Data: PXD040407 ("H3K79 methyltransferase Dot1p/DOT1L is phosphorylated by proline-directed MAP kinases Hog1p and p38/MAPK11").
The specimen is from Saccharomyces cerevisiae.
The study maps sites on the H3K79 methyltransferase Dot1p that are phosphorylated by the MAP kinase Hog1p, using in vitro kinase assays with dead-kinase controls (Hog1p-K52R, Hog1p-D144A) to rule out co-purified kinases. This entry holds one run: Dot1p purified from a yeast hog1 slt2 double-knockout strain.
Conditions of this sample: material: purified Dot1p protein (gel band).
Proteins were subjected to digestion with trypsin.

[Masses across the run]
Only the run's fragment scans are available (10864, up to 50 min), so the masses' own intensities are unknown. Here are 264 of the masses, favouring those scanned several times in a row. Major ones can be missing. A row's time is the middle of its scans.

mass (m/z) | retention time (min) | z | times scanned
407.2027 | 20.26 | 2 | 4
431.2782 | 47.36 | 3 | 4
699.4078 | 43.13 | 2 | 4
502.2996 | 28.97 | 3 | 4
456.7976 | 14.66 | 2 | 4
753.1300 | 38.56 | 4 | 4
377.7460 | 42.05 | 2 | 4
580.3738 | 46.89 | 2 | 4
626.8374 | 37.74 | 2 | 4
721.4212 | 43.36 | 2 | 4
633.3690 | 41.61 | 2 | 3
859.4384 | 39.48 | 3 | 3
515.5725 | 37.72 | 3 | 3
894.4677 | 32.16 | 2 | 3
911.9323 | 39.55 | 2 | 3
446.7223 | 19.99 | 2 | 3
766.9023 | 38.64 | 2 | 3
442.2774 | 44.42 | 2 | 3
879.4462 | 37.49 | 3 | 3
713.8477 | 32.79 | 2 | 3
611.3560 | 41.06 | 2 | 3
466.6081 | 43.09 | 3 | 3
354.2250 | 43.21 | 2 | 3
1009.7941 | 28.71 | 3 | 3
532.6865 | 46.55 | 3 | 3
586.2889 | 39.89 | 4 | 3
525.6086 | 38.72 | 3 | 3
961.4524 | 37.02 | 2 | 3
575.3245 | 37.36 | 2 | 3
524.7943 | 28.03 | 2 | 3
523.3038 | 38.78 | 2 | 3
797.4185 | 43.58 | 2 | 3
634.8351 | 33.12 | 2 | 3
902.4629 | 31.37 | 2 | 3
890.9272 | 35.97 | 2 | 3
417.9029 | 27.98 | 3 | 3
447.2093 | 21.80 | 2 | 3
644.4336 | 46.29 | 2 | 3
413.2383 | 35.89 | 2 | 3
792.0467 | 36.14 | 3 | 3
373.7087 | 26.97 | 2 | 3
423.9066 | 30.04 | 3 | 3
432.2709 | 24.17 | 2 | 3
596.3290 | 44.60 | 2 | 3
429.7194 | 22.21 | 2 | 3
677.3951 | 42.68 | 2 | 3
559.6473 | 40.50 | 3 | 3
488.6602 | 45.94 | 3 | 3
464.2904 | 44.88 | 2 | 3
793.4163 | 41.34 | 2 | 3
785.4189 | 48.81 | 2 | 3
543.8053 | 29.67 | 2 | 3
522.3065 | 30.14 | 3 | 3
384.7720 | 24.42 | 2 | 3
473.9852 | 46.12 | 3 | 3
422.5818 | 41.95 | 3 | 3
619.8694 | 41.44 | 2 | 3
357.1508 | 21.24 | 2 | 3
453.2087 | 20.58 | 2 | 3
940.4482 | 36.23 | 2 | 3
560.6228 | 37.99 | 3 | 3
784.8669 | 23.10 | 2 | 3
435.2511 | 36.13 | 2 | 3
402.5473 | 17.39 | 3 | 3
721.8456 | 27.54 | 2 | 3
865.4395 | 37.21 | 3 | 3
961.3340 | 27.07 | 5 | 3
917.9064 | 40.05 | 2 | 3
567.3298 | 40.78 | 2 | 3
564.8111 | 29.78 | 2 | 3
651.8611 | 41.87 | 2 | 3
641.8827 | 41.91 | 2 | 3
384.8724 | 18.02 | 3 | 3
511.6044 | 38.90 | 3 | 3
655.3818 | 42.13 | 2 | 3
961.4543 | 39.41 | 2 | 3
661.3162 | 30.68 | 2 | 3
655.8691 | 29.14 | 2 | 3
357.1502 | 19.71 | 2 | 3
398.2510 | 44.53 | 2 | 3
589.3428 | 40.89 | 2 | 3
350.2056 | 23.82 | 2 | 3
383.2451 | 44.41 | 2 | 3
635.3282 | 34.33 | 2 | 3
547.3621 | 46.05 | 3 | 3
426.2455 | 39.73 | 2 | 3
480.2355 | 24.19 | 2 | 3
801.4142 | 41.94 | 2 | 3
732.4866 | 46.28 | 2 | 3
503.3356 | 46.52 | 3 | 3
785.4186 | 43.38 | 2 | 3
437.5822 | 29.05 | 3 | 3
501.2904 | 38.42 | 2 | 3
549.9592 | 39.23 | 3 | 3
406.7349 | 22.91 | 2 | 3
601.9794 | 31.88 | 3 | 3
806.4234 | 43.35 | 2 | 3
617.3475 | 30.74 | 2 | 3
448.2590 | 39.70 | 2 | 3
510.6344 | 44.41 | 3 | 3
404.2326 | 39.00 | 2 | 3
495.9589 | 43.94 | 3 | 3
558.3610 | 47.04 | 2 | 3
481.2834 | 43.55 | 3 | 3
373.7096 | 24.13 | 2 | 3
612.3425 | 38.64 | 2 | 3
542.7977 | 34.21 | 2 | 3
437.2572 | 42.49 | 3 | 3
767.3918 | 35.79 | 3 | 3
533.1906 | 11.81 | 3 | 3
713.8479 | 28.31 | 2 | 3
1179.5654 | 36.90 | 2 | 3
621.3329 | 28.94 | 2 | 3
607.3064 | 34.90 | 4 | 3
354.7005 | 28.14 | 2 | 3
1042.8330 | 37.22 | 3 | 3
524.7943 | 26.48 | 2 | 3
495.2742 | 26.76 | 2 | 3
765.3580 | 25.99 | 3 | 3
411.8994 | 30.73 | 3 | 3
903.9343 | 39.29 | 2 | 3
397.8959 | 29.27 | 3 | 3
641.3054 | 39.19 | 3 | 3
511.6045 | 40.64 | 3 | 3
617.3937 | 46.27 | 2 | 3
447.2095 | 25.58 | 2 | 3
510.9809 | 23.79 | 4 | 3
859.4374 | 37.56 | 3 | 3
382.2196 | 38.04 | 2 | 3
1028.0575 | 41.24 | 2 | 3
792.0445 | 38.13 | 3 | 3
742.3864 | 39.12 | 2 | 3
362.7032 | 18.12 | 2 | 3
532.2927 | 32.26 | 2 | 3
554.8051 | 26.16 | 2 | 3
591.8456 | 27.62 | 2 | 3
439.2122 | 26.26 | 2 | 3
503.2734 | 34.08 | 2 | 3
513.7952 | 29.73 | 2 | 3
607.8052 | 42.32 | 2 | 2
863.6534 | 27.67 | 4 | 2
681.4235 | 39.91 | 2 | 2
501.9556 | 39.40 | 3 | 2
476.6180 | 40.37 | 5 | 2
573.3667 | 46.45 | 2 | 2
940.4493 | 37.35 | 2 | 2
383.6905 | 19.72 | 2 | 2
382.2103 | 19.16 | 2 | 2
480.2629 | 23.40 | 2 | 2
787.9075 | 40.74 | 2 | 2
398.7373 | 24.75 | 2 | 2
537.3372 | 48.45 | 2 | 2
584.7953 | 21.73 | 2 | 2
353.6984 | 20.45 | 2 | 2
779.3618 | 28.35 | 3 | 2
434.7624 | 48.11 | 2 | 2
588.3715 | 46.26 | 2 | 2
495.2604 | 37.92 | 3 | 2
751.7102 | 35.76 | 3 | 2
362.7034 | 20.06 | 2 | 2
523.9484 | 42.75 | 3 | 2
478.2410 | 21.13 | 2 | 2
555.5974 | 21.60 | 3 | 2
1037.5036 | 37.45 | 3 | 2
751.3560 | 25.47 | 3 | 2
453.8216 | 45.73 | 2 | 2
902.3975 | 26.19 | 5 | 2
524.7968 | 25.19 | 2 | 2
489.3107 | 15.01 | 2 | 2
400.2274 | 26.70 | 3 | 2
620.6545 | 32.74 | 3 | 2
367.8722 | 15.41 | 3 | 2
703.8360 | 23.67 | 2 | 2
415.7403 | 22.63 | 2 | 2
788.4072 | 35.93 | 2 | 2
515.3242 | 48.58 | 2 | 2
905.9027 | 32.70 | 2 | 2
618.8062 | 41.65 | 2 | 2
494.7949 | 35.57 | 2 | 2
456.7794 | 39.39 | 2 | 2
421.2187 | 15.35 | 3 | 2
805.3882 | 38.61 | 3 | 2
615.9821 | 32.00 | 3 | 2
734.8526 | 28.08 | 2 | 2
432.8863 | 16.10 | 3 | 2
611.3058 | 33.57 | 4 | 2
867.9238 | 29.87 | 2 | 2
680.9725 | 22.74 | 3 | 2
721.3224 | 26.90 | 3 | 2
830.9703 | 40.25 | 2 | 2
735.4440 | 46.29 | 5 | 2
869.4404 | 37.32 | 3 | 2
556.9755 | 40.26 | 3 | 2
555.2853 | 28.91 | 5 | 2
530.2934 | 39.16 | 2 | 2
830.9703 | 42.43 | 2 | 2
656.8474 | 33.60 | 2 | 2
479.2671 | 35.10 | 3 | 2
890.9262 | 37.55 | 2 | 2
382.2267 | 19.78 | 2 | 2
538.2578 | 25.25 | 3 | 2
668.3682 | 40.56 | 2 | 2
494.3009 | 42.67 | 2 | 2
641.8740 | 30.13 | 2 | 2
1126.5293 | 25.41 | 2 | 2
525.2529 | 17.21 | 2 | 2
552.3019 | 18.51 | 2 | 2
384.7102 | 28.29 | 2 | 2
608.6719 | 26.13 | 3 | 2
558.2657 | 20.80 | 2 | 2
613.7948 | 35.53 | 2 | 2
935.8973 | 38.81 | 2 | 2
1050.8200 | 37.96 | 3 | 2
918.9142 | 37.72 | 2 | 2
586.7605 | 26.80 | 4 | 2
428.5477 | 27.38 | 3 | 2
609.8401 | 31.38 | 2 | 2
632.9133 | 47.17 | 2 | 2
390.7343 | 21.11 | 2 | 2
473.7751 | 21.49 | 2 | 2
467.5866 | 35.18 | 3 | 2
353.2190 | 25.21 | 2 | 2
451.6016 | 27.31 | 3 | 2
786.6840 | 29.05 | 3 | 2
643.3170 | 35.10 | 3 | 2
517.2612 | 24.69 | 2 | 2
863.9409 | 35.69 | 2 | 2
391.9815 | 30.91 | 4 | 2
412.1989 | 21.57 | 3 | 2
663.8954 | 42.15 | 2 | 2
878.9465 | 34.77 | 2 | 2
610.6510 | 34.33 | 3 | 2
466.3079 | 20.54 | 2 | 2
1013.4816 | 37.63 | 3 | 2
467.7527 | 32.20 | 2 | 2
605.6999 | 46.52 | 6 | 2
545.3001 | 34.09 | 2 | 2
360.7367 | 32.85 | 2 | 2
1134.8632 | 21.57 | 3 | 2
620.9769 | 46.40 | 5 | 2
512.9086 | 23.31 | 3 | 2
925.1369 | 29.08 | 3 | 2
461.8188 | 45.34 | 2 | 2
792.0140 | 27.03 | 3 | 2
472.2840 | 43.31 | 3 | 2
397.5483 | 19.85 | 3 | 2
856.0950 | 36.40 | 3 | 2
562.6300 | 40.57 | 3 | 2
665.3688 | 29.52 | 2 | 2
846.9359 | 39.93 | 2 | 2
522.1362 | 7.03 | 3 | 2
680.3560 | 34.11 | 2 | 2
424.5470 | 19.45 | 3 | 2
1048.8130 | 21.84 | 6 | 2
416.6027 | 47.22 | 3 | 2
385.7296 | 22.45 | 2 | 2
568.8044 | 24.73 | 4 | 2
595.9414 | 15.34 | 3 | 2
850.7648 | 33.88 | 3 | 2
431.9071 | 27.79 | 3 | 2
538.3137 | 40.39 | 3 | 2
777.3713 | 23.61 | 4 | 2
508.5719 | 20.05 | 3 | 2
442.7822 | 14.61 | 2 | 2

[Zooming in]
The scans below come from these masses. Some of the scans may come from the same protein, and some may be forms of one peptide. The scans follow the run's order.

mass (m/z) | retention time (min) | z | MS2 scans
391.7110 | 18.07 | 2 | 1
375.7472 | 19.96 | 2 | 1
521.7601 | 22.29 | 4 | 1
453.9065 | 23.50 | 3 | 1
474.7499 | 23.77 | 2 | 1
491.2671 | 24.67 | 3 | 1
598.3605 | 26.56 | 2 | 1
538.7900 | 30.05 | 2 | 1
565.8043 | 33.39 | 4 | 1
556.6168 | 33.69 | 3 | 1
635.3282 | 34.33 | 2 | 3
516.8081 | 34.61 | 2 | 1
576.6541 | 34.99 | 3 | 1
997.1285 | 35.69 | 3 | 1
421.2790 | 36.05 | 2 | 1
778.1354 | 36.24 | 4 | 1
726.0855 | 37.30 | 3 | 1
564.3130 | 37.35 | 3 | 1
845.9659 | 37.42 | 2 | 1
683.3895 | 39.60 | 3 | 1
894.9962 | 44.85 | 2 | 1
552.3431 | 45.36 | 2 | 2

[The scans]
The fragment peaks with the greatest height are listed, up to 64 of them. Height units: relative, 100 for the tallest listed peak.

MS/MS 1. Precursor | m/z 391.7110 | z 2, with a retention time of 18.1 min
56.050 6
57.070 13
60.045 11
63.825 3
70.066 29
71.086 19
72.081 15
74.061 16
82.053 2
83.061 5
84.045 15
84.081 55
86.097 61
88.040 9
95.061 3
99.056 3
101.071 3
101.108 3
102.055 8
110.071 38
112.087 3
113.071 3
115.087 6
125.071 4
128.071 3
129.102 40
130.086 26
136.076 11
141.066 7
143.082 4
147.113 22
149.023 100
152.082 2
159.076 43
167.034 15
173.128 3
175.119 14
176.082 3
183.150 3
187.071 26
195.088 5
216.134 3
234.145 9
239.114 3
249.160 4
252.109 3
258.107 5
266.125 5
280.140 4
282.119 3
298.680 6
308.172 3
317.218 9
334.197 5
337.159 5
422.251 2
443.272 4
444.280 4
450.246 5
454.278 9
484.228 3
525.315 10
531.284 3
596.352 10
Best hit: DAAAHGLK - 0.99
Protein: Aconitate hydratase, mitochondrial (ACO1, P19414)
Marked peaks: [(84.081, "imm K-NH3"), (86.097, "imm L/I"), (88.040, "a1"), (101.108, "imm K"), (110.071, "imm H"), (129.102, "y1-H2O"), (130.086, "y1-NH3"), (147.113, "y1"), (159.076, "a2"), (187.071, "b2"), (258.107, "b3"), (266.125, "int. AHG"), (280.140, "int. AAH"), (298.680, "y6(2+)"), (308.172, "int. HGL"), (317.218, "y3"), (334.197, "y7(2+)"), (337.159, "int. AAHG"), (454.278, "y4"), (525.315, "y5"), (596.352, "y6")]

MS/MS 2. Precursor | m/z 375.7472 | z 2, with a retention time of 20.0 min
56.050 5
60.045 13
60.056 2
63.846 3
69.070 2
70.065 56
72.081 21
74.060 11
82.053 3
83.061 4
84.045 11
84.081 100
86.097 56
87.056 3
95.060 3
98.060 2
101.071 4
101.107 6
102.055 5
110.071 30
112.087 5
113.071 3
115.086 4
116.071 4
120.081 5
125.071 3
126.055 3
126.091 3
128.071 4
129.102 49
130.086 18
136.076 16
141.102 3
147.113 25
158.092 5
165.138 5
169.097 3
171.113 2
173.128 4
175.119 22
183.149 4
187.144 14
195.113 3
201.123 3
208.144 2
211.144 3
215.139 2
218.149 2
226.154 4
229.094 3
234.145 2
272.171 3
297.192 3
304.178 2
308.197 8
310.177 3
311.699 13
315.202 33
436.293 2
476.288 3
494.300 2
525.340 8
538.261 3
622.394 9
Best hit: KPPIPAK - 0.98
Protein: Ubiquitin carboxyl-terminal hydrolase 7 (UBP7, P40453)
Marked peaks: [(70.065, "imm P"), (84.081, "imm K-NH3"), (86.097, "imm L/I"), (101.107, "a1"), (129.102, "y1-H2O"), (130.086, "y1-NH3"), (147.113, "y1"), (201.123, "y2-NH3"), (208.144, "b2-H2O"), (218.149, "y2"), (226.154, "b2"), (297.192, "y3-H2O"), (308.197, "int. PPI"), (311.699, "y6(2+)"), (315.202, "y3"), (436.293, "b4"), (476.288, "int. PPIPA"), (525.340, "y5"), (622.394, "y6")]

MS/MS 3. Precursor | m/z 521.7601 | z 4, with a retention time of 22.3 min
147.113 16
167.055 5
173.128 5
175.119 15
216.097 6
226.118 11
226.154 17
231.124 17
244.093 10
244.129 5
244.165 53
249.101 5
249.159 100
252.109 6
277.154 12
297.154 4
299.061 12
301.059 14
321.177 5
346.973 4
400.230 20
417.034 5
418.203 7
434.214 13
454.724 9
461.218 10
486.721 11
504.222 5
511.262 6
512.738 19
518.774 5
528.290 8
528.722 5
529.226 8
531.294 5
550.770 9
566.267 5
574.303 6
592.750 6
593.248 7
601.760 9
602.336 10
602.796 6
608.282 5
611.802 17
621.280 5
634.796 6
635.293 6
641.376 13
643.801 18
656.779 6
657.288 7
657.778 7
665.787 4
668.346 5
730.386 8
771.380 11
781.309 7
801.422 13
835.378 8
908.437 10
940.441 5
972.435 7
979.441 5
Best hit: QHQHQHYDQQILQPQR - 0.90
Protein: Ubiquitin carboxyl-terminal hydrolase 7 (UBP7, P40453)
Marked peaks: [(175.119, "y1"), (249.101, "b2-NH3"), (400.230, "y3"), (511.262, "y4-NH3"), (528.290, "y4"), (528.722, "b8-H2O(2+)"), (592.750, "b9-H2O(2+)"), (593.248, "b9-NH3(2+)"), (601.760, "b9(2+)"), (641.376, "y5"), (656.779, "b10-H2O(2+)"), (665.787, "b10(2+)")]

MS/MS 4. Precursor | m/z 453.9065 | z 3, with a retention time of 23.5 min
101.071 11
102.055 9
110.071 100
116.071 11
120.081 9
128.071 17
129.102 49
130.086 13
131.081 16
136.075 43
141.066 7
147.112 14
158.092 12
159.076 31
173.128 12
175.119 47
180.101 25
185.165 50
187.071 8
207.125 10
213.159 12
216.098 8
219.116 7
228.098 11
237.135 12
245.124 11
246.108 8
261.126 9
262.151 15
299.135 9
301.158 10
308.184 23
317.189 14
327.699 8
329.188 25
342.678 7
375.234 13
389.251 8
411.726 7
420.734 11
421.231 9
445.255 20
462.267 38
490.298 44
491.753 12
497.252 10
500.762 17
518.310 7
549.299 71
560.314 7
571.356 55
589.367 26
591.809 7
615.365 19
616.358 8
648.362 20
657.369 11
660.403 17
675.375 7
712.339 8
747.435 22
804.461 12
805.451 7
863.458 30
Best hit: IM[Oxidation]VHSQVSSISR - 0.99
Protein: Ubiquitin carboxyl-terminal hydrolase 7 (UBP7, P40453)
Marked peaks: [(101.071, "imm Q"), (110.071, "imm H"), (158.092, "y1-NH3"), (175.119, "y1"), (245.124, "y2-NH3"), (261.126, "b2"), (262.151, "y2"), (375.234, "y3"), (462.267, "y4"), (491.753, "y9-H2O(2+)"), (497.252, "b4"), (500.762, "y9(2+)"), (549.299, "y5"), (648.362, "y6"), (712.339, "b6"), (863.458, "y8")]

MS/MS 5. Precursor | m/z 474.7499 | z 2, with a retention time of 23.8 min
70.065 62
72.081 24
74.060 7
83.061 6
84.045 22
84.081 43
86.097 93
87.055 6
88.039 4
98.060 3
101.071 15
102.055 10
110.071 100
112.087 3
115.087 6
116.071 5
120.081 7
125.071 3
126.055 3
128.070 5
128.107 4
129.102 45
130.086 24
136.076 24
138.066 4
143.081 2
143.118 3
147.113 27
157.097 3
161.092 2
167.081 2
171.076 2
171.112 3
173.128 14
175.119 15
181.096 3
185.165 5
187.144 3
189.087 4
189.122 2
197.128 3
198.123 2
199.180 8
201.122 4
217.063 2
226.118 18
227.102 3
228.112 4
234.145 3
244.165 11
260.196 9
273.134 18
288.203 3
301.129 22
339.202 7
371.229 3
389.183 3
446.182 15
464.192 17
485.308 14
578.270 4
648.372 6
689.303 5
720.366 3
Best hit: HYYPQLK - 0.90
Protein: Ubiquitin carboxyl-terminal hydrolase 7 (UBP7, P40453)
Marked peaks: [(70.065, "imm P"), (84.045, "imm Q-NH3"), (84.081, "imm K-NH3"), (86.097, "imm L/I"), (101.071, "imm Q"), (110.071, "imm H"), (129.102, "y1-H2O"), (130.086, "y1-NH3"), (136.076, "imm Y"), (147.113, "y1"), (198.123, "int. PQ-CO"), (226.118, "int. PQ"), (260.196, "y2"), (273.134, "a2"), (301.129, "b2"), (339.202, "int. PQL"), (371.229, "y3-NH3"), (389.183, "int. YPQ"), (446.182, "b3-H2O"), (464.192, "b3"), (485.308, "y4"), (648.372, "y5"), (689.303, "b5")]

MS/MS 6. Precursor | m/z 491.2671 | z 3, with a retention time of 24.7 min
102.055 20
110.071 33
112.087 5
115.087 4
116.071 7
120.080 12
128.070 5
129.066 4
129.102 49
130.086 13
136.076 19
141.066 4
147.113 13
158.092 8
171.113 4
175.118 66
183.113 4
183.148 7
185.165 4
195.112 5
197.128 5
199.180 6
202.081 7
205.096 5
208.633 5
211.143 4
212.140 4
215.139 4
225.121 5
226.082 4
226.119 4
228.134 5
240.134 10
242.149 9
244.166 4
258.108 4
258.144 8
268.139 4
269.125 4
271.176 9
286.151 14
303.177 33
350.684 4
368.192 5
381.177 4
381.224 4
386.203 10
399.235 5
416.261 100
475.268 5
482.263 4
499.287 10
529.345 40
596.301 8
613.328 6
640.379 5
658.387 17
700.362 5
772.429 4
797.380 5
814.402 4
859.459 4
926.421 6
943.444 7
Best hit: KEQLNSNEIIQR - 0.99
Protein: Ubiquitin carboxyl-terminal hydrolase 7 (UBP7, P40453)
Marked peaks: [(102.055, "imm E"), (112.087, "imm R-NH3"), (158.092, "y1-NH3"), (175.118, "y1"), (202.081, "int. NS"), (208.633, "y3(2+)"), (228.134, "int. LN"), (240.134, "b2-H2O"), (242.149, "int. QL"), (258.108, "int. EQ"), (258.144, "b2"), (286.151, "y2-NH3"), (303.177, "y2"), (350.684, "b6(2+)"), (368.192, "b3-H2O"), (386.203, "b3"), (399.235, "y3-NH3"), (416.261, "y3"), (482.263, "b4-NH3"), (499.287, "b4"), (529.345, "y4"), (596.301, "b5-NH3"), (613.328, "b5"), (640.379, "y5-H2O"), (658.387, "y5"), (700.362, "b6"), (772.429, "y6"), (797.380, "b7-NH3"), (814.402, "b7"), (859.459, "y7"), (926.421, "b8-NH3"), (943.444, "b8")]

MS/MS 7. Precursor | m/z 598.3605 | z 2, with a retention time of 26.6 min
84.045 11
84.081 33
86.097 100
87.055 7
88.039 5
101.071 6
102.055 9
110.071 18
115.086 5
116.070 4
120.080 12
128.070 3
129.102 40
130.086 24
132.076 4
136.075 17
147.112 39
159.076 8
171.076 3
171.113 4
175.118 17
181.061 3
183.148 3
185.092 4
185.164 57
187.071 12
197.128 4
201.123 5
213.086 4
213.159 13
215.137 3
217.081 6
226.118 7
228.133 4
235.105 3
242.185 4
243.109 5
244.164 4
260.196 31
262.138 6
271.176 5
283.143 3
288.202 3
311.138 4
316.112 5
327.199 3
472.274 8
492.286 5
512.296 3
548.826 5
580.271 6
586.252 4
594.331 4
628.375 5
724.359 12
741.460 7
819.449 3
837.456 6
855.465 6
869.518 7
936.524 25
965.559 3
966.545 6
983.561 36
Best hit: VINQLRPDLK - 0.99
Protein: Ubiquitin carboxyl-terminal hydrolase 7 (UBP7, P40453)
Marked peaks: [(84.045, "imm Q-NH3"), (84.081, "imm K-NH3"), (86.097, "imm L/I"), (87.055, "imm N"), (88.039, "imm D"), (101.071, "imm Q"), (129.102, "y1-H2O"), (130.086, "y1-NH3"), (147.112, "y1"), (185.092, "int. PD-CO"), (185.164, "a2"), (213.086, "int. PD"), (213.159, "b2"), (228.133, "int. IN"), (242.185, "y2-H2O"), (243.109, "int. NQ"), (260.196, "y2"), (327.199, "b3"), (472.274, "y4"), (492.286, "y8(2+)"), (512.296, "int. NQLR"), (548.826, "y9(2+)"), (628.375, "y5"), (741.460, "y6"), (869.518, "y7"), (936.524, "b8"), (965.559, "y8-H2O"), (983.561, "y8")]

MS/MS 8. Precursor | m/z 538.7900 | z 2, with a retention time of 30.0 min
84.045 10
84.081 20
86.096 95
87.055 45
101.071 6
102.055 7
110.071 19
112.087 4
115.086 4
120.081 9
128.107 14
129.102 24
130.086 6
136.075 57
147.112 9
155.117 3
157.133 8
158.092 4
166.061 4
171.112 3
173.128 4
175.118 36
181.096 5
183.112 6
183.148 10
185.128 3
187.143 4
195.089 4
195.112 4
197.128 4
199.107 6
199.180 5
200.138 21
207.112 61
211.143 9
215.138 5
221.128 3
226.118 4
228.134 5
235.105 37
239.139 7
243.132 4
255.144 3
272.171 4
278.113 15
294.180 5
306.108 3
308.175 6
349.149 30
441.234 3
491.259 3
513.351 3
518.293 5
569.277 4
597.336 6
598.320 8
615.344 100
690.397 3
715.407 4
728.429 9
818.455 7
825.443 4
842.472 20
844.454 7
Best hit: AYNIPTIER - 0.99
Protein: Ubiquitin carboxyl-terminal hydrolase 7 (UBP7, P40453)
Marked peaks: [(84.045, "imm E-H2O"), (86.096, "imm L/I"), (87.055, "imm N"), (102.055, "imm E"), (112.087, "imm R-NH3"), (136.075, "imm Y"), (158.092, "y1-NH3"), (171.112, "int. PT-CO"), (175.118, "y1"), (181.096, "int. PT-H2O"), (183.148, "int. IP-CO"), (187.143, "int. TI-CO"), (197.128, "int. TI-H2O"), (199.107, "int. PT"), (200.138, "int. NI-CO"), (207.112, "a2"), (211.143, "int. IP"), (215.138, "int. TI"), (228.134, "int. NI"), (235.105, "b2"), (243.132, "int. IE"), (278.113, "int. YN"), (308.175, "y5(2+)"), (349.149, "b3"), (441.234, "int. PTIE"), (518.293, "y4"), (597.336, "y5-H2O"), (598.320, "y5-NH3"), (615.344, "y5"), (728.429, "y6"), (825.443, "y7-NH3"), (842.472, "y7")]

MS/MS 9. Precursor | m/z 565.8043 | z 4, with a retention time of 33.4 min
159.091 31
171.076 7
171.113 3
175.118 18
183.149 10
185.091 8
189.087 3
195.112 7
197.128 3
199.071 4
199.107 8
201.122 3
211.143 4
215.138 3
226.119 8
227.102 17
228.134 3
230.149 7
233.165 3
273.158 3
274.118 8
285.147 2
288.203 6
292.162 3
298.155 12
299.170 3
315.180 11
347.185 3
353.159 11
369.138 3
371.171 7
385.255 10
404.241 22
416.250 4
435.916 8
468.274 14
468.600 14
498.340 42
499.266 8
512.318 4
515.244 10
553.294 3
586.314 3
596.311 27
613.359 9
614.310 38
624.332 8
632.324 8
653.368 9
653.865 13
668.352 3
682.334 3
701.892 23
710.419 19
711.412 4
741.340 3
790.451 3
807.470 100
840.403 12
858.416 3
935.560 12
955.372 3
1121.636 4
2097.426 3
Best hit: ESSTKVPEPPSWKPPDLPIR - 0.99
Protein: Ubiquitin carboxyl-terminal hydrolase 7 (UBP7, P40453)
Marked peaks: [(159.091, "imm W"), (175.118, "y1"), (183.149, "int. LP-CO"), (185.091, "int. PS"), (189.087, "a2"), (195.112, "int. PP"), (197.128, "int. VP"), (199.071, "b2-H2O"), (199.107, "int. PE-CO"), (211.143, "int. LP"), (227.102, "int. PE"), (230.149, "int. TK"), (274.118, "int. SW"), (288.203, "y2"), (315.180, "int. WK"), (353.159, "int. PSW-H2O"), (371.171, "int. PSW"), (385.255, "y3"), (404.241, "y7(2+)"), (416.250, "int. STKV"), (435.916, "y11(3+)"), (498.340, "y4"), (499.266, "int. PSWK"), (515.244, "b5-H2O"), (613.359, "y5"), (614.310, "b6-H2O"), (632.324, "b6"), (653.368, "y11(2+)"), (653.865, "y11(2+) iso1"), (701.892, "y12(2+)"), (710.419, "y6"), (790.451, "y7-NH3"), (807.470, "y7"), (840.403, "b8-H2O"), (858.416, "b8"), (935.560, "y8"), (1121.636, "y9")]

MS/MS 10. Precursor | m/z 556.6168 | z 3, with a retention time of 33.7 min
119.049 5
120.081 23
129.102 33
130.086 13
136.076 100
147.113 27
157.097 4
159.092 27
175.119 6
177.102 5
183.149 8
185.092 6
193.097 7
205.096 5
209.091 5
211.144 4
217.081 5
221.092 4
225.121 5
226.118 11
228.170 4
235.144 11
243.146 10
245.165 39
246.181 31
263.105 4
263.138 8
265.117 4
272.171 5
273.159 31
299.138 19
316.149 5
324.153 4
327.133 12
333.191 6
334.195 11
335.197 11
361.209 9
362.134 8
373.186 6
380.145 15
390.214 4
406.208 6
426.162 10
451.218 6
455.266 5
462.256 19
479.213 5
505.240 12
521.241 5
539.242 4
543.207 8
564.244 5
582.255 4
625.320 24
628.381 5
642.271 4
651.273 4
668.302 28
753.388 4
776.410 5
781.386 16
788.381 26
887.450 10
Best hit: NKFDYIVYYTDVK - 0.99
Protein: Ubiquitin carboxyl-terminal hydrolase 7 (UBP7, P40453)
Marked peaks: [(120.081, "imm F"), (129.102, "y1-H2O"), (130.086, "y1-NH3"), (136.076, "imm Y"), (147.113, "y1"), (217.081, "int. TD"), (226.118, "b2-NH3"), (228.170, "y2-H2O"), (235.144, "int. VY-CO"), (243.146, "b2"), (246.181, "y2"), (263.105, "int. FD"), (263.138, "int. VY"), (265.117, "int. YT"), (299.138, "int. YY-CO"), (316.149, "int. TDV"), (327.133, "int. YY"), (361.209, "y3"), (362.134, "int. YTD-H2O"), (373.186, "b3-NH3"), (380.145, "int. YTD"), (390.214, "b3"), (462.256, "y4"), (479.213, "int. YTDV"), (505.240, "b4"), (543.207, "int. YYTD"), (625.320, "y5"), (651.273, "b5-NH3"), (668.302, "b5"), (753.388, "a6"), (781.386, "b6"), (788.381, "y6"), (887.450, "y7")]

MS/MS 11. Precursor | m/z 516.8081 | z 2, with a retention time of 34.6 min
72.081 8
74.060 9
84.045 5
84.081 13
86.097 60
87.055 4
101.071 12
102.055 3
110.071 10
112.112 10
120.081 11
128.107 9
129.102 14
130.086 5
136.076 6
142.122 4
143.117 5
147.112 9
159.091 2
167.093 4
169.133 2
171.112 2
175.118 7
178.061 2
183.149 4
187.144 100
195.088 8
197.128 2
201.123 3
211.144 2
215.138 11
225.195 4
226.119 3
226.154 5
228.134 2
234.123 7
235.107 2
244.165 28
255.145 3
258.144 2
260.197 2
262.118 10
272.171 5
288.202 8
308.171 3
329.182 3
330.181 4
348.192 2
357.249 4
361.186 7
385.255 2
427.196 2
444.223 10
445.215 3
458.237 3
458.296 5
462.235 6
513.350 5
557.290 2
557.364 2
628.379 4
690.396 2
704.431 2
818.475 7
Best hit: TINFVTLPK - 0.99
Protein: Ubiquitin carboxyl-terminal hydrolase 7 (UBP7, P40453)
Marked peaks: [(72.081, "imm V"), (74.060, "a1"), (84.081, "imm K-NH3"), (86.097, "imm L/I"), (87.055, "imm N"), (120.081, "imm F"), (129.102, "y1-H2O"), (130.086, "y1-NH3"), (147.112, "y1"), (183.149, "int. LP-CO"), (187.144, "a2"), (197.128, "b2-H2O"), (201.123, "int. VT"), (211.144, "int. LP"), (215.138, "b2"), (226.154, "y2-H2O"), (228.134, "int. IN"), (234.123, "int. NF-CO"), (244.165, "y2"), (262.118, "int. NF"), (329.182, "b3"), (330.181, "int. FVT-H2O"), (348.192, "int. FVT"), (357.249, "y3"), (361.186, "int. NFV"), (458.237, "b4-H2O"), (458.296, "y4"), (462.235, "int. NFVT"), (557.364, "y5"), (704.431, "y6"), (818.475, "y7")]

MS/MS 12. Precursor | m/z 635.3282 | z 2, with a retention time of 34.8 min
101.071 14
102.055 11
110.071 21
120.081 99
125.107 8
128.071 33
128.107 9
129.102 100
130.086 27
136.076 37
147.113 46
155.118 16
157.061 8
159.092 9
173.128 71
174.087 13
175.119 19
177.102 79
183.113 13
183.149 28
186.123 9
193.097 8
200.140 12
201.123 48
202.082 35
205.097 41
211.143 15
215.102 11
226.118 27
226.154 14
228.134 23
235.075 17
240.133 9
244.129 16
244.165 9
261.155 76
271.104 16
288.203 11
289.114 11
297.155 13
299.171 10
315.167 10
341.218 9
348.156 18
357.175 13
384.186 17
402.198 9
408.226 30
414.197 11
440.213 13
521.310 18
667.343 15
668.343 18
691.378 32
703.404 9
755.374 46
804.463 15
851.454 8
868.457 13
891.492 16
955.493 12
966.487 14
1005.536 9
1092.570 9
Best hit: LSNSLSM[Oxidation]LFNK - 0.99
Protein: Ubiquitin carboxyl-terminal hydrolase 7 (UBP7, P40453)
Marked peaks: [(120.081, "imm F"), (129.102, "y1-H2O"), (130.086, "y1-NH3"), (147.113, "y1"), (173.128, "a2"), (174.087, "int. SN-CO"), (183.113, "b2-H2O"), (201.123, "b2"), (202.082, "int. SN"), (235.075, "int. SM[Oxidation]"), (244.129, "y2-NH3"), (261.155, "y2"), (271.104, "int. SNS-H2O"), (289.114, "int. SNS"), (297.155, "b3-H2O"), (315.167, "b3"), (348.156, "int. LSM[Oxidation]"), (384.186, "b4-H2O"), (402.198, "b4"), (408.226, "y3"), (521.310, "y4"), (668.343, "y5"), (691.378, "y6-CH4SO"), (755.374, "y6"), (804.463, "y7-CH4SO"), (868.457, "y7"), (891.492, "y8-CH4SO"), (955.493, "y8"), (1005.536, "y9-CH4SO"), (1092.570, "y10-CH4SO")]

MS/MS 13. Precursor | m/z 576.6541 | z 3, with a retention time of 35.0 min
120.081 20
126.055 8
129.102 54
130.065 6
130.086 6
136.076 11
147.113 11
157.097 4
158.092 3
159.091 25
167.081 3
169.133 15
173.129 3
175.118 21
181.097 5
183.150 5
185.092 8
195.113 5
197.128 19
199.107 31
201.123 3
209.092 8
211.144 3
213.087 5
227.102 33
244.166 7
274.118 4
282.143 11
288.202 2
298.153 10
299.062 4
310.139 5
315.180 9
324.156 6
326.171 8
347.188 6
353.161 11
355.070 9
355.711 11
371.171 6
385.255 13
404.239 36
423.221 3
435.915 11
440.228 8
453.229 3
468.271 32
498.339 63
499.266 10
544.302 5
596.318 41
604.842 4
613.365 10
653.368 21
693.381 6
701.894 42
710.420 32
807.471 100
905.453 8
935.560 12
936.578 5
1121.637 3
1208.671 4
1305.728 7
Compared with scan 9, the neutral mass is about 532.25 Da lighter. The peaks in common include scan 9's y5, y6, y7, y7(2+), y8, y9, y11(2+) and y12(2+). Shifted by that mass: scan 9's b8 to 326.171 (b3 here).
Best hit: VPEPPSWKPPDLPIR - 0.99
Protein: Ubiquitin carboxyl-terminal hydrolase 7 (UBP7, P40453)
Marked peaks: [(157.097, "int. PS-CO"), (158.092, "y1-NH3"), (159.091, "imm W"), (167.081, "int. PS-H2O"), (169.133, "a2"), (175.118, "y1"), (183.150, "int. LP-CO"), (185.092, "int. PS"), (195.113, "int. PP"), (197.128, "b2"), (199.107, "int. PE-CO"), (209.092, "int. PE-H2O"), (211.144, "int. LP"), (213.087, "int. PD"), (227.102, "int. PE"), (274.118, "int. SW"), (282.143, "int. PPS"), (288.202, "y2"), (310.139, "int. PPD"), (315.180, "int. WK"), (324.156, "int. PEP"), (326.171, "b3"), (353.161, "int. PSW-H2O"), (355.711, "y6(2+)"), (371.171, "int. PSW"), (385.255, "y3"), (404.239, "y7(2+)"), (423.221, "b4"), (498.339, "y4"), (499.266, "int. PSWK"), (596.318, "int. PPSWK"), (604.842, "y10(2+)"), (613.365, "y5"), (653.368, "y11(2+)"), (701.894, "y12(2+)"), (710.420, "y6"), (807.471, "y7"), (935.560, "y8"), (1121.637, "y9"), (1208.671, "y10"), (1305.728, "y11")]

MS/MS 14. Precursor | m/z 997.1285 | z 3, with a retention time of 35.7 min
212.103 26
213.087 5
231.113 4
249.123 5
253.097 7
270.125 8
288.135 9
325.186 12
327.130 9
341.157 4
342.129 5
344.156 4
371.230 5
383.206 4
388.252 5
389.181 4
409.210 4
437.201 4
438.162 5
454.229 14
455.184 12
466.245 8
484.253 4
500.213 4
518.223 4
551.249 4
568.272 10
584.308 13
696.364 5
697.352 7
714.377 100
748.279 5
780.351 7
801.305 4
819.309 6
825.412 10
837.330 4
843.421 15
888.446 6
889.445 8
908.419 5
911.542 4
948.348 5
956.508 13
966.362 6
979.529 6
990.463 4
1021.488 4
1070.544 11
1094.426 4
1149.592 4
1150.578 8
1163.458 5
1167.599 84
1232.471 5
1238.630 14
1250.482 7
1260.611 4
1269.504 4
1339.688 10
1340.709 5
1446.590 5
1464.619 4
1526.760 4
Best hit: GTFTEDDAEQSSPVWTAPNLEPNDQLK - 0.90
Protein: Ubiquitin carboxyl-terminal hydrolase 7 (UBP7, P40453)
Marked peaks: [(212.103, "int. PN"), (231.113, "int. TF-H2O"), (249.123, "int. TF"), (288.135, "b3-H2O"), (325.186, "int. PNL"), (327.130, "int. PND"), (371.230, "y3-NH3"), (383.206, "int. PVW"), (388.252, "y3"), (389.181, "b4-H2O"), (454.229, "int. PNLE"), (484.253, "int. PVWT"), (518.223, "b5-H2O"), (568.272, "int. PNDQL"), (584.308, "y10(2+)"), (696.364, "y6-H2O"), (697.352, "y6-NH3"), (714.377, "y6"), (748.279, "b7-H2O"), (819.309, "b8-H2O"), (825.412, "y7-H2O"), (837.330, "b8"), (843.421, "y7"), (948.348, "b9-H2O"), (956.508, "y8"), (966.362, "b9"), (1070.544, "y9"), (1094.426, "b10"), (1149.592, "y10-H2O"), (1150.578, "y10-NH3"), (1163.458, "b11-H2O"), (1167.599, "y10"), (1238.630, "y11"), (1250.482, "b12-H2O"), (1339.688, "y12"), (1446.590, "b14-H2O"), (1464.619, "b14")]

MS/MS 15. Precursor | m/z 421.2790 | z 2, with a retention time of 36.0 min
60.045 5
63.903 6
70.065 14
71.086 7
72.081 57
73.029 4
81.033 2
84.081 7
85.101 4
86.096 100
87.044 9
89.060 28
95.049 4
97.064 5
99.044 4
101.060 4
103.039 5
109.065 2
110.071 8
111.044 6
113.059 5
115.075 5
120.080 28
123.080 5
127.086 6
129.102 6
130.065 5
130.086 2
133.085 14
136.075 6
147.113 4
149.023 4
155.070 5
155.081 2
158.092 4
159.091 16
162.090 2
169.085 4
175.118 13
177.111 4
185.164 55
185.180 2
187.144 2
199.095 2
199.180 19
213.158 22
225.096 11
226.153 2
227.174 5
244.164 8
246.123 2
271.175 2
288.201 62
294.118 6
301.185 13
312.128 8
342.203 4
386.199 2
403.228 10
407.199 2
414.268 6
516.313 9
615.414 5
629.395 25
Best hit: VLLIDLR - 0.95
Protein: Ubiquitin carboxyl-terminal hydrolase 7 (UBP7, P40453)
Marked peaks: [(72.081, "imm V"), (86.096, "imm L/I"), (158.092, "y1-NH3"), (175.118, "y1"), (185.164, "a2"), (199.180, "int. LL-CO"), (213.158, "b2"), (227.174, "int. LL"), (271.175, "y2-NH3"), (288.201, "y2"), (342.203, "int. LID"), (386.199, "y3-NH3"), (403.228, "y3"), (516.313, "y4"), (629.395, "y5")]

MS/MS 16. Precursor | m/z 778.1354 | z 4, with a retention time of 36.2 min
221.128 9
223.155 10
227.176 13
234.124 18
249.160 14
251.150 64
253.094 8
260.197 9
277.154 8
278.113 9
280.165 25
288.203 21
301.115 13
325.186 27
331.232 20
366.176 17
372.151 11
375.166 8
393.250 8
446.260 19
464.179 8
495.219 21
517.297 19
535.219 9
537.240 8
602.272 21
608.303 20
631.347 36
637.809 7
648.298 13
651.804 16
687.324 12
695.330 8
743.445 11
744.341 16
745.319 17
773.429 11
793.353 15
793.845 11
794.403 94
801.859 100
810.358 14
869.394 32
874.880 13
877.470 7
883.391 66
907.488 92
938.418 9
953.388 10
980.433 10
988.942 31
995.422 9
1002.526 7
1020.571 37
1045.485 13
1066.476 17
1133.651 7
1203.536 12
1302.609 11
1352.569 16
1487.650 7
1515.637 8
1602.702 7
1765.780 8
Best hit: LHDELSDQQHVANDYPNLLLYNADALK - 0.99
Protein: Ubiquitin carboxyl-terminal hydrolase 7 (UBP7, P40453)
Marked peaks: [(223.155, "a2"), (227.176, "int. LL"), (249.160, "int. LY-CO"), (251.150, "b2"), (253.094, "int. HD"), (260.197, "y2"), (277.154, "int. LY"), (278.113, "int. YN"), (301.115, "int. AND"), (325.186, "int. PNL"), (331.232, "y3"), (366.176, "b3"), (372.151, "int. DQQ"), (375.166, "int. YPN"), (446.260, "y4"), (464.179, "int. ANDY"), (495.219, "b4"), (517.297, "y5"), (602.272, "b10(2+)"), (608.303, "b5"), (651.804, "b11(2+)"), (687.324, "b12(2+)"), (695.330, "b6"), (744.341, "b13(2+)"), (793.353, "b14-NH3(2+)"), (794.403, "y7"), (801.859, "b14(2+)"), (810.358, "b7"), (874.880, "b15-NH3(2+)"), (883.391, "b15(2+)"), (907.488, "y8"), (938.418, "b8"), (980.433, "b17-NH3(2+)"), (988.942, "b17(2+)"), (1020.571, "y9"), (1045.485, "b18(2+)"), (1066.476, "b9"), (1133.651, "y10"), (1203.536, "b10"), (1302.609, "b11"), (1602.702, "b14"), (1765.780, "b15")]

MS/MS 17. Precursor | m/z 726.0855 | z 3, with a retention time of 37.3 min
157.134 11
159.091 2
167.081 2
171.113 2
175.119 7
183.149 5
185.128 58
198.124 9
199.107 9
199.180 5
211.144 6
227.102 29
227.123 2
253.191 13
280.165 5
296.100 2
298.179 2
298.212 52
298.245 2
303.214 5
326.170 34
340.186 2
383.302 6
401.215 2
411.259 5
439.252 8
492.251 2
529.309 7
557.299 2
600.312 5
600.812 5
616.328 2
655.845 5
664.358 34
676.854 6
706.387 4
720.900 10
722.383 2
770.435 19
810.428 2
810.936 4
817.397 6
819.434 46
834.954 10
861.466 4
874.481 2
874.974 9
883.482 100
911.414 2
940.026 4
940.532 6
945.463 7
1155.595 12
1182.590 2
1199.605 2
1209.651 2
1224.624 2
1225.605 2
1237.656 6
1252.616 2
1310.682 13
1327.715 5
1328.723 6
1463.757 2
Best hit: LALLPEVIPTPAFREPERK - 0.99
Protein: Ubiquitin carboxyl-terminal hydrolase 7 (UBP7, P40453)
Marked peaks: [(157.134, "a2"), (171.113, "int. PT-CO"), (183.149, "int. LP-CO"), (185.128, "b2"), (199.107, "int. PT"), (211.144, "int. LP"), (227.102, "int. PE"), (298.212, "b3"), (303.214, "y2"), (326.170, "int. PEV"), (340.186, "int. LPE"), (411.259, "int. VIPT"), (439.252, "int. LPEV"), (529.309, "y4"), (655.845, "y11-NH3(2+)"), (664.358, "y11(2+)"), (720.900, "y12(2+)"), (770.435, "y13(2+)"), (834.954, "y14(2+)"), (874.481, "y15-H2O(2+)"), (874.974, "y15-NH3(2+)"), (883.482, "y15(2+)"), (940.026, "y16(2+)"), (940.532, "y16(2+) iso1"), (1310.682, "y11-NH3"), (1327.715, "y11"), (1328.723, "y11 iso1")]

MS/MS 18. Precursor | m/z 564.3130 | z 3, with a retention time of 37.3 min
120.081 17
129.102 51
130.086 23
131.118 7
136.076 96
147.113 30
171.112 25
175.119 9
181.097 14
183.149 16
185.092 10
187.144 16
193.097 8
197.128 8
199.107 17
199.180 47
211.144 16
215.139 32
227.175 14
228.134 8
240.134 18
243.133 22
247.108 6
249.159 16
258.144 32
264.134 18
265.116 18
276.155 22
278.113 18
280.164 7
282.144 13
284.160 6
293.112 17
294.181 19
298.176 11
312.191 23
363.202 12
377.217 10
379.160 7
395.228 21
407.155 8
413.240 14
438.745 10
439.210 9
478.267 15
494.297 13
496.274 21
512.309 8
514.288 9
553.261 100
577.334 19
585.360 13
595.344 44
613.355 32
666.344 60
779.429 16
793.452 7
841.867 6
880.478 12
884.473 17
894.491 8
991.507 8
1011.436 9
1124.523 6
Best hit: TPLTTVPTTLLGGYEK - 0.98
Protein: Ubiquitin carboxyl-terminal hydrolase 7 (UBP7, P40453)
Marked peaks: [(129.102, "y1-H2O"), (130.086, "y1-NH3"), (136.076, "imm Y"), (147.113, "y1"), (171.112, "a2"), (181.097, "b2-H2O"), (183.149, "int. PL-CO"), (187.144, "int. LT-CO"), (197.128, "int. VP"), (199.107, "b2"), (199.180, "int. LL-CO"), (211.144, "int. PL"), (215.139, "int. LT"), (227.175, "int. LL"), (228.134, "int. LGG"), (258.144, "y2-H2O"), (265.116, "int. YE-CO"), (276.155, "y2"), (278.113, "int. GGY"), (280.164, "int. TVP-H2O"), (293.112, "int. YE"), (294.181, "b3-H2O"), (298.176, "int. TVP"), (312.191, "b3"), (395.228, "b4-H2O"), (407.155, "int. GGYE"), (413.240, "b4"), (496.274, "b5-H2O"), (512.309, "int. PLTTV"), (514.288, "b5"), (553.261, "y5"), (585.360, "a6"), (595.344, "b6-H2O"), (613.355, "b6"), (666.344, "y6"), (779.429, "y7"), (880.478, "y8"), (894.491, "b9-H2O")]

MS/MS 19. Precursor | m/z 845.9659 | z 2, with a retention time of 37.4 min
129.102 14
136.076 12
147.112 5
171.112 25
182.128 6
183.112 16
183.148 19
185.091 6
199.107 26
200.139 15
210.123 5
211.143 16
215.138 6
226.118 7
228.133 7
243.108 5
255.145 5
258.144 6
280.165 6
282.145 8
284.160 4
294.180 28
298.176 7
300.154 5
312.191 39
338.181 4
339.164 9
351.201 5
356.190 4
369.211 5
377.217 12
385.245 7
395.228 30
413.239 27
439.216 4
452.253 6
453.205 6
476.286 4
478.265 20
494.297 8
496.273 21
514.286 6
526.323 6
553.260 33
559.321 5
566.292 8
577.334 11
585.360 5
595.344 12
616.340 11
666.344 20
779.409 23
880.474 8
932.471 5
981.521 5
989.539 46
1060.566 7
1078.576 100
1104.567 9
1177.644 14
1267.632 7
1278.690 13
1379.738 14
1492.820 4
Same neutral mass as scan 18, at another charge and at about the same time. Recurring here: scan 18's b2, b3, b4, b5, y1, y5, y6 and y8.
Best hit: TPLTTVPTTLLGGYEK - 0.99
Protein: Ubiquitin carboxyl-terminal hydrolase 7 (UBP7, P40453)
Marked peaks: [(129.102, "y1-H2O"), (136.076, "imm Y"), (147.112, "y1"), (171.112, "a2"), (183.148, "int. PL-CO"), (199.107, "b2"), (211.143, "int. PL"), (215.138, "int. LT"), (258.144, "y2-H2O"), (280.165, "int. TVP-H2O"), (282.145, "int. PTT-H2O"), (294.180, "b3-H2O"), (298.176, "int. TVP"), (300.154, "int. PTT"), (312.191, "b3"), (385.245, "a4"), (395.228, "b4-H2O"), (413.239, "b4"), (439.216, "y3"), (496.273, "b5-H2O"), (514.286, "b5"), (526.323, "int. PTTLL"), (553.260, "y5"), (595.344, "b6-H2O"), (666.344, "y6"), (880.474, "y8"), (981.521, "y9"), (1060.566, "y10-H2O"), (1078.576, "y10"), (1177.644, "y11"), (1278.690, "y12"), (1379.738, "y13"), (1492.820, "y14")]
Probable co-eluting peptide: QVQNLLEEANKYDPIYGSSLPR/3 at m/z 845.43, with b2 228.133, b3 356.190, y5 559.321, y6 616.340, y9 989.539, y10 1104.567, y11 1267.632

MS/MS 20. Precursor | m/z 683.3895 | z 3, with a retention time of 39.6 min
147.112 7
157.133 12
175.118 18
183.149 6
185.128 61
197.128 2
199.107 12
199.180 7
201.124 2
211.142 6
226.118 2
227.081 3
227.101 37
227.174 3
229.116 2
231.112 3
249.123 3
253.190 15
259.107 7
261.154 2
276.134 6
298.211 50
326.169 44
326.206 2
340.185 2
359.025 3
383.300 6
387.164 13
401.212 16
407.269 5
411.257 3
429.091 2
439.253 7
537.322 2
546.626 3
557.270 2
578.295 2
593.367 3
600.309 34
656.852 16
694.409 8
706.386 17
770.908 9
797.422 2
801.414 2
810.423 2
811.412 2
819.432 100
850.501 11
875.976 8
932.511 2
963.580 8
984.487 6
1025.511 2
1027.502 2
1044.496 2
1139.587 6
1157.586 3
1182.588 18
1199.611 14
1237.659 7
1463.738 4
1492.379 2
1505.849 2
Compared with scan 17, the neutral mass is about 128.09 Da lighter. Shared peaks include scan 17's b2 and b3. Moved by the same mass, divided by the ion's charge: that scan's y4 to 401.212 (y3 here), y11 to 1199.611 (y10 here), y11(2+) to 600.309 (y10(2+) here), y12(2+) to 656.852 (y11(2+) here), y13(2+) to 706.386 (y12(2+) here).
Best hit: LALLPEVIPTPAFREPER - 0.99
Protein: Ubiquitin carboxyl-terminal hydrolase 7 (UBP7, P40453)
Marked peaks: [(157.133, "a2"), (175.118, "y1"), (183.149, "int. LP-CO"), (185.128, "b2"), (199.107, "int. PT"), (199.180, "int. LL-CO"), (201.124, "int. EV-CO"), (211.142, "int. LP"), (227.101, "int. PE"), (227.174, "int. LL"), (229.116, "int. EV"), (298.211, "b3"), (326.169, "int. PEV"), (340.185, "int. LPE"), (401.212, "y3"), (411.257, "int. VIPT"), (439.253, "int. LPEV"), (600.309, "y10(2+)"), (656.852, "y11(2+)"), (706.386, "y12(2+)"), (770.908, "y13(2+)"), (810.423, "y14-H2O(2+)"), (819.432, "y14(2+)"), (875.976, "y15(2+)"), (932.511, "y16(2+)"), (984.487, "y8-NH3"), (1182.588, "y10-NH3"), (1199.611, "y10")]

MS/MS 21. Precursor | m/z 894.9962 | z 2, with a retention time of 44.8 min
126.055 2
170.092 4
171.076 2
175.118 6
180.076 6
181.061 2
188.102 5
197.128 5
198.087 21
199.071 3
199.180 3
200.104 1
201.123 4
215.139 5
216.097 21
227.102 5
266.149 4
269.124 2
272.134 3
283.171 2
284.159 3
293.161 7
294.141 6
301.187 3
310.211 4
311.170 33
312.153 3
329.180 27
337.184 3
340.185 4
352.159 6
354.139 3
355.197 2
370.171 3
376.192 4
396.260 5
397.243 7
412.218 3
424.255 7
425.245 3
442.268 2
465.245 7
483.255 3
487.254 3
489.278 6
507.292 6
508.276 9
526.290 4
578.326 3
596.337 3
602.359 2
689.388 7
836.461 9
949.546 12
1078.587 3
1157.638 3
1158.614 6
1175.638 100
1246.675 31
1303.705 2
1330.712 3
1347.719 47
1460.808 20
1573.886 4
Best hit: QSIITAPELFSILSNR - 0.99
Protein: Ubiquitin carboxyl-terminal hydrolase 7 (UBP7, P40453)
Marked peaks: [(175.118, "y1"), (188.102, "a2"), (197.128, "int. IT-H2O"), (198.087, "b2-H2O"), (199.071, "b2-NH3"), (201.123, "int. SI"), (215.139, "int. IT"), (216.097, "b2"), (227.102, "int. PE"), (272.134, "y2-NH3"), (301.187, "a3"), (311.170, "b3-H2O"), (312.153, "b3-NH3"), (329.180, "b3"), (340.185, "int. PEL"), (376.192, "y3"), (424.255, "b4-H2O"), (442.268, "b4"), (487.254, "int. PELF"), (489.278, "y4"), (526.290, "b5-NH3"), (596.337, "b6-H2O"), (602.359, "y5"), (689.388, "y6"), (836.461, "y7"), (949.546, "y8"), (1078.587, "y9"), (1157.638, "y10-H2O"), (1158.614, "y10-NH3"), (1175.638, "y10"), (1246.675, "y11"), (1330.712, "y12-NH3"), (1347.719, "y12"), (1460.808, "y13"), (1573.886, "y14")]

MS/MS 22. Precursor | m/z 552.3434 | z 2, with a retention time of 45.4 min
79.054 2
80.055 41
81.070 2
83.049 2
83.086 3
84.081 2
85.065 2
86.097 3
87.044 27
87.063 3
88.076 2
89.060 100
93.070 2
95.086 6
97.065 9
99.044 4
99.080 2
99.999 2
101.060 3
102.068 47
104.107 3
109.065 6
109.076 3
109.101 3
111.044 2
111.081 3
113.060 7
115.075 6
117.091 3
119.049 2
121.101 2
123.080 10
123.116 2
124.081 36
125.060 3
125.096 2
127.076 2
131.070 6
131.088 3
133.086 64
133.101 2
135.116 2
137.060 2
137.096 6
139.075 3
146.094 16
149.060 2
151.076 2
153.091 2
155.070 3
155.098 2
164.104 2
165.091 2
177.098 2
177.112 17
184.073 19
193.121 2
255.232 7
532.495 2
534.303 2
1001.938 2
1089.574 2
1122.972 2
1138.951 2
Best hit: unknown

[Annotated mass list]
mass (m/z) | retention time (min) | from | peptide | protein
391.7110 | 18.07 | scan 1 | DAAAHGLK | ACO1
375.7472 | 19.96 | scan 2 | KPPIPAK | UBP7
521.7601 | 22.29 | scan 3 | QHQHQHYDQQILQPQR | UBP7
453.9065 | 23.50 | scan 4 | IM[Oxidation]VHSQVSSISR | UBP7
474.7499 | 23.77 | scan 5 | HYYPQLK | UBP7
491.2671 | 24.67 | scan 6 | KEQLNSNEIIQR | UBP7
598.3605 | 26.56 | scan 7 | VINQLRPDLK | UBP7
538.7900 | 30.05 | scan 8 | AYNIPTIER | UBP7
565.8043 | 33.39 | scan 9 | ESSTKVPEPPSWKPPDLPIR | UBP7
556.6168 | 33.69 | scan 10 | NKFDYIVYYTDVK | UBP7
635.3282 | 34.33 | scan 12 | LSNSLSM[Oxidation]LFNK | UBP7
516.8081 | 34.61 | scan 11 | TINFVTLPK | UBP7
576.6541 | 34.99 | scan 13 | VPEPPSWKPPDLPIR | UBP7
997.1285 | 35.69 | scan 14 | GTFTEDDAEQSSPVWTAPNLEPNDQLK | UBP7
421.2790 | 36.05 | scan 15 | VLLIDLR | UBP7
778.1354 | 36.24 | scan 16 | LHDELSDQQHVANDYPNLLLYNADALK | UBP7
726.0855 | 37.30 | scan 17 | LALLPEVIPTPAFREPERK | UBP7
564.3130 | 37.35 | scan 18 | TPLTTVPTTLLGGYEK | UBP7
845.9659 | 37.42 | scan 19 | TPLTTVPTTLLGGYEK | UBP7
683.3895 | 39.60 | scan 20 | LALLPEVIPTPAFREPER | UBP7
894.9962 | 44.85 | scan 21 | QSIITAPELFSILSNR | UBP7
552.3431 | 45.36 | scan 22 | not assigned | -

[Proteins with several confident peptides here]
- Scans 2, 3, 4, 5, 6, 7, 8, 9, 10, 11, 12, 13, 14, 15, 16, 17, 18, 19, 20 and 21: 19 peptides of Ubiquitin carboxyl-terminal hydrolase 7 (UBP7, P40453). These scans cover residues 39-45, 182-227, 311-326, 332-338, 390-402, 425-440, 491-510, 537-555, 560-571, 574-598, 660-670, 687-696, 715-741 and 951-959 of its 1071 residues.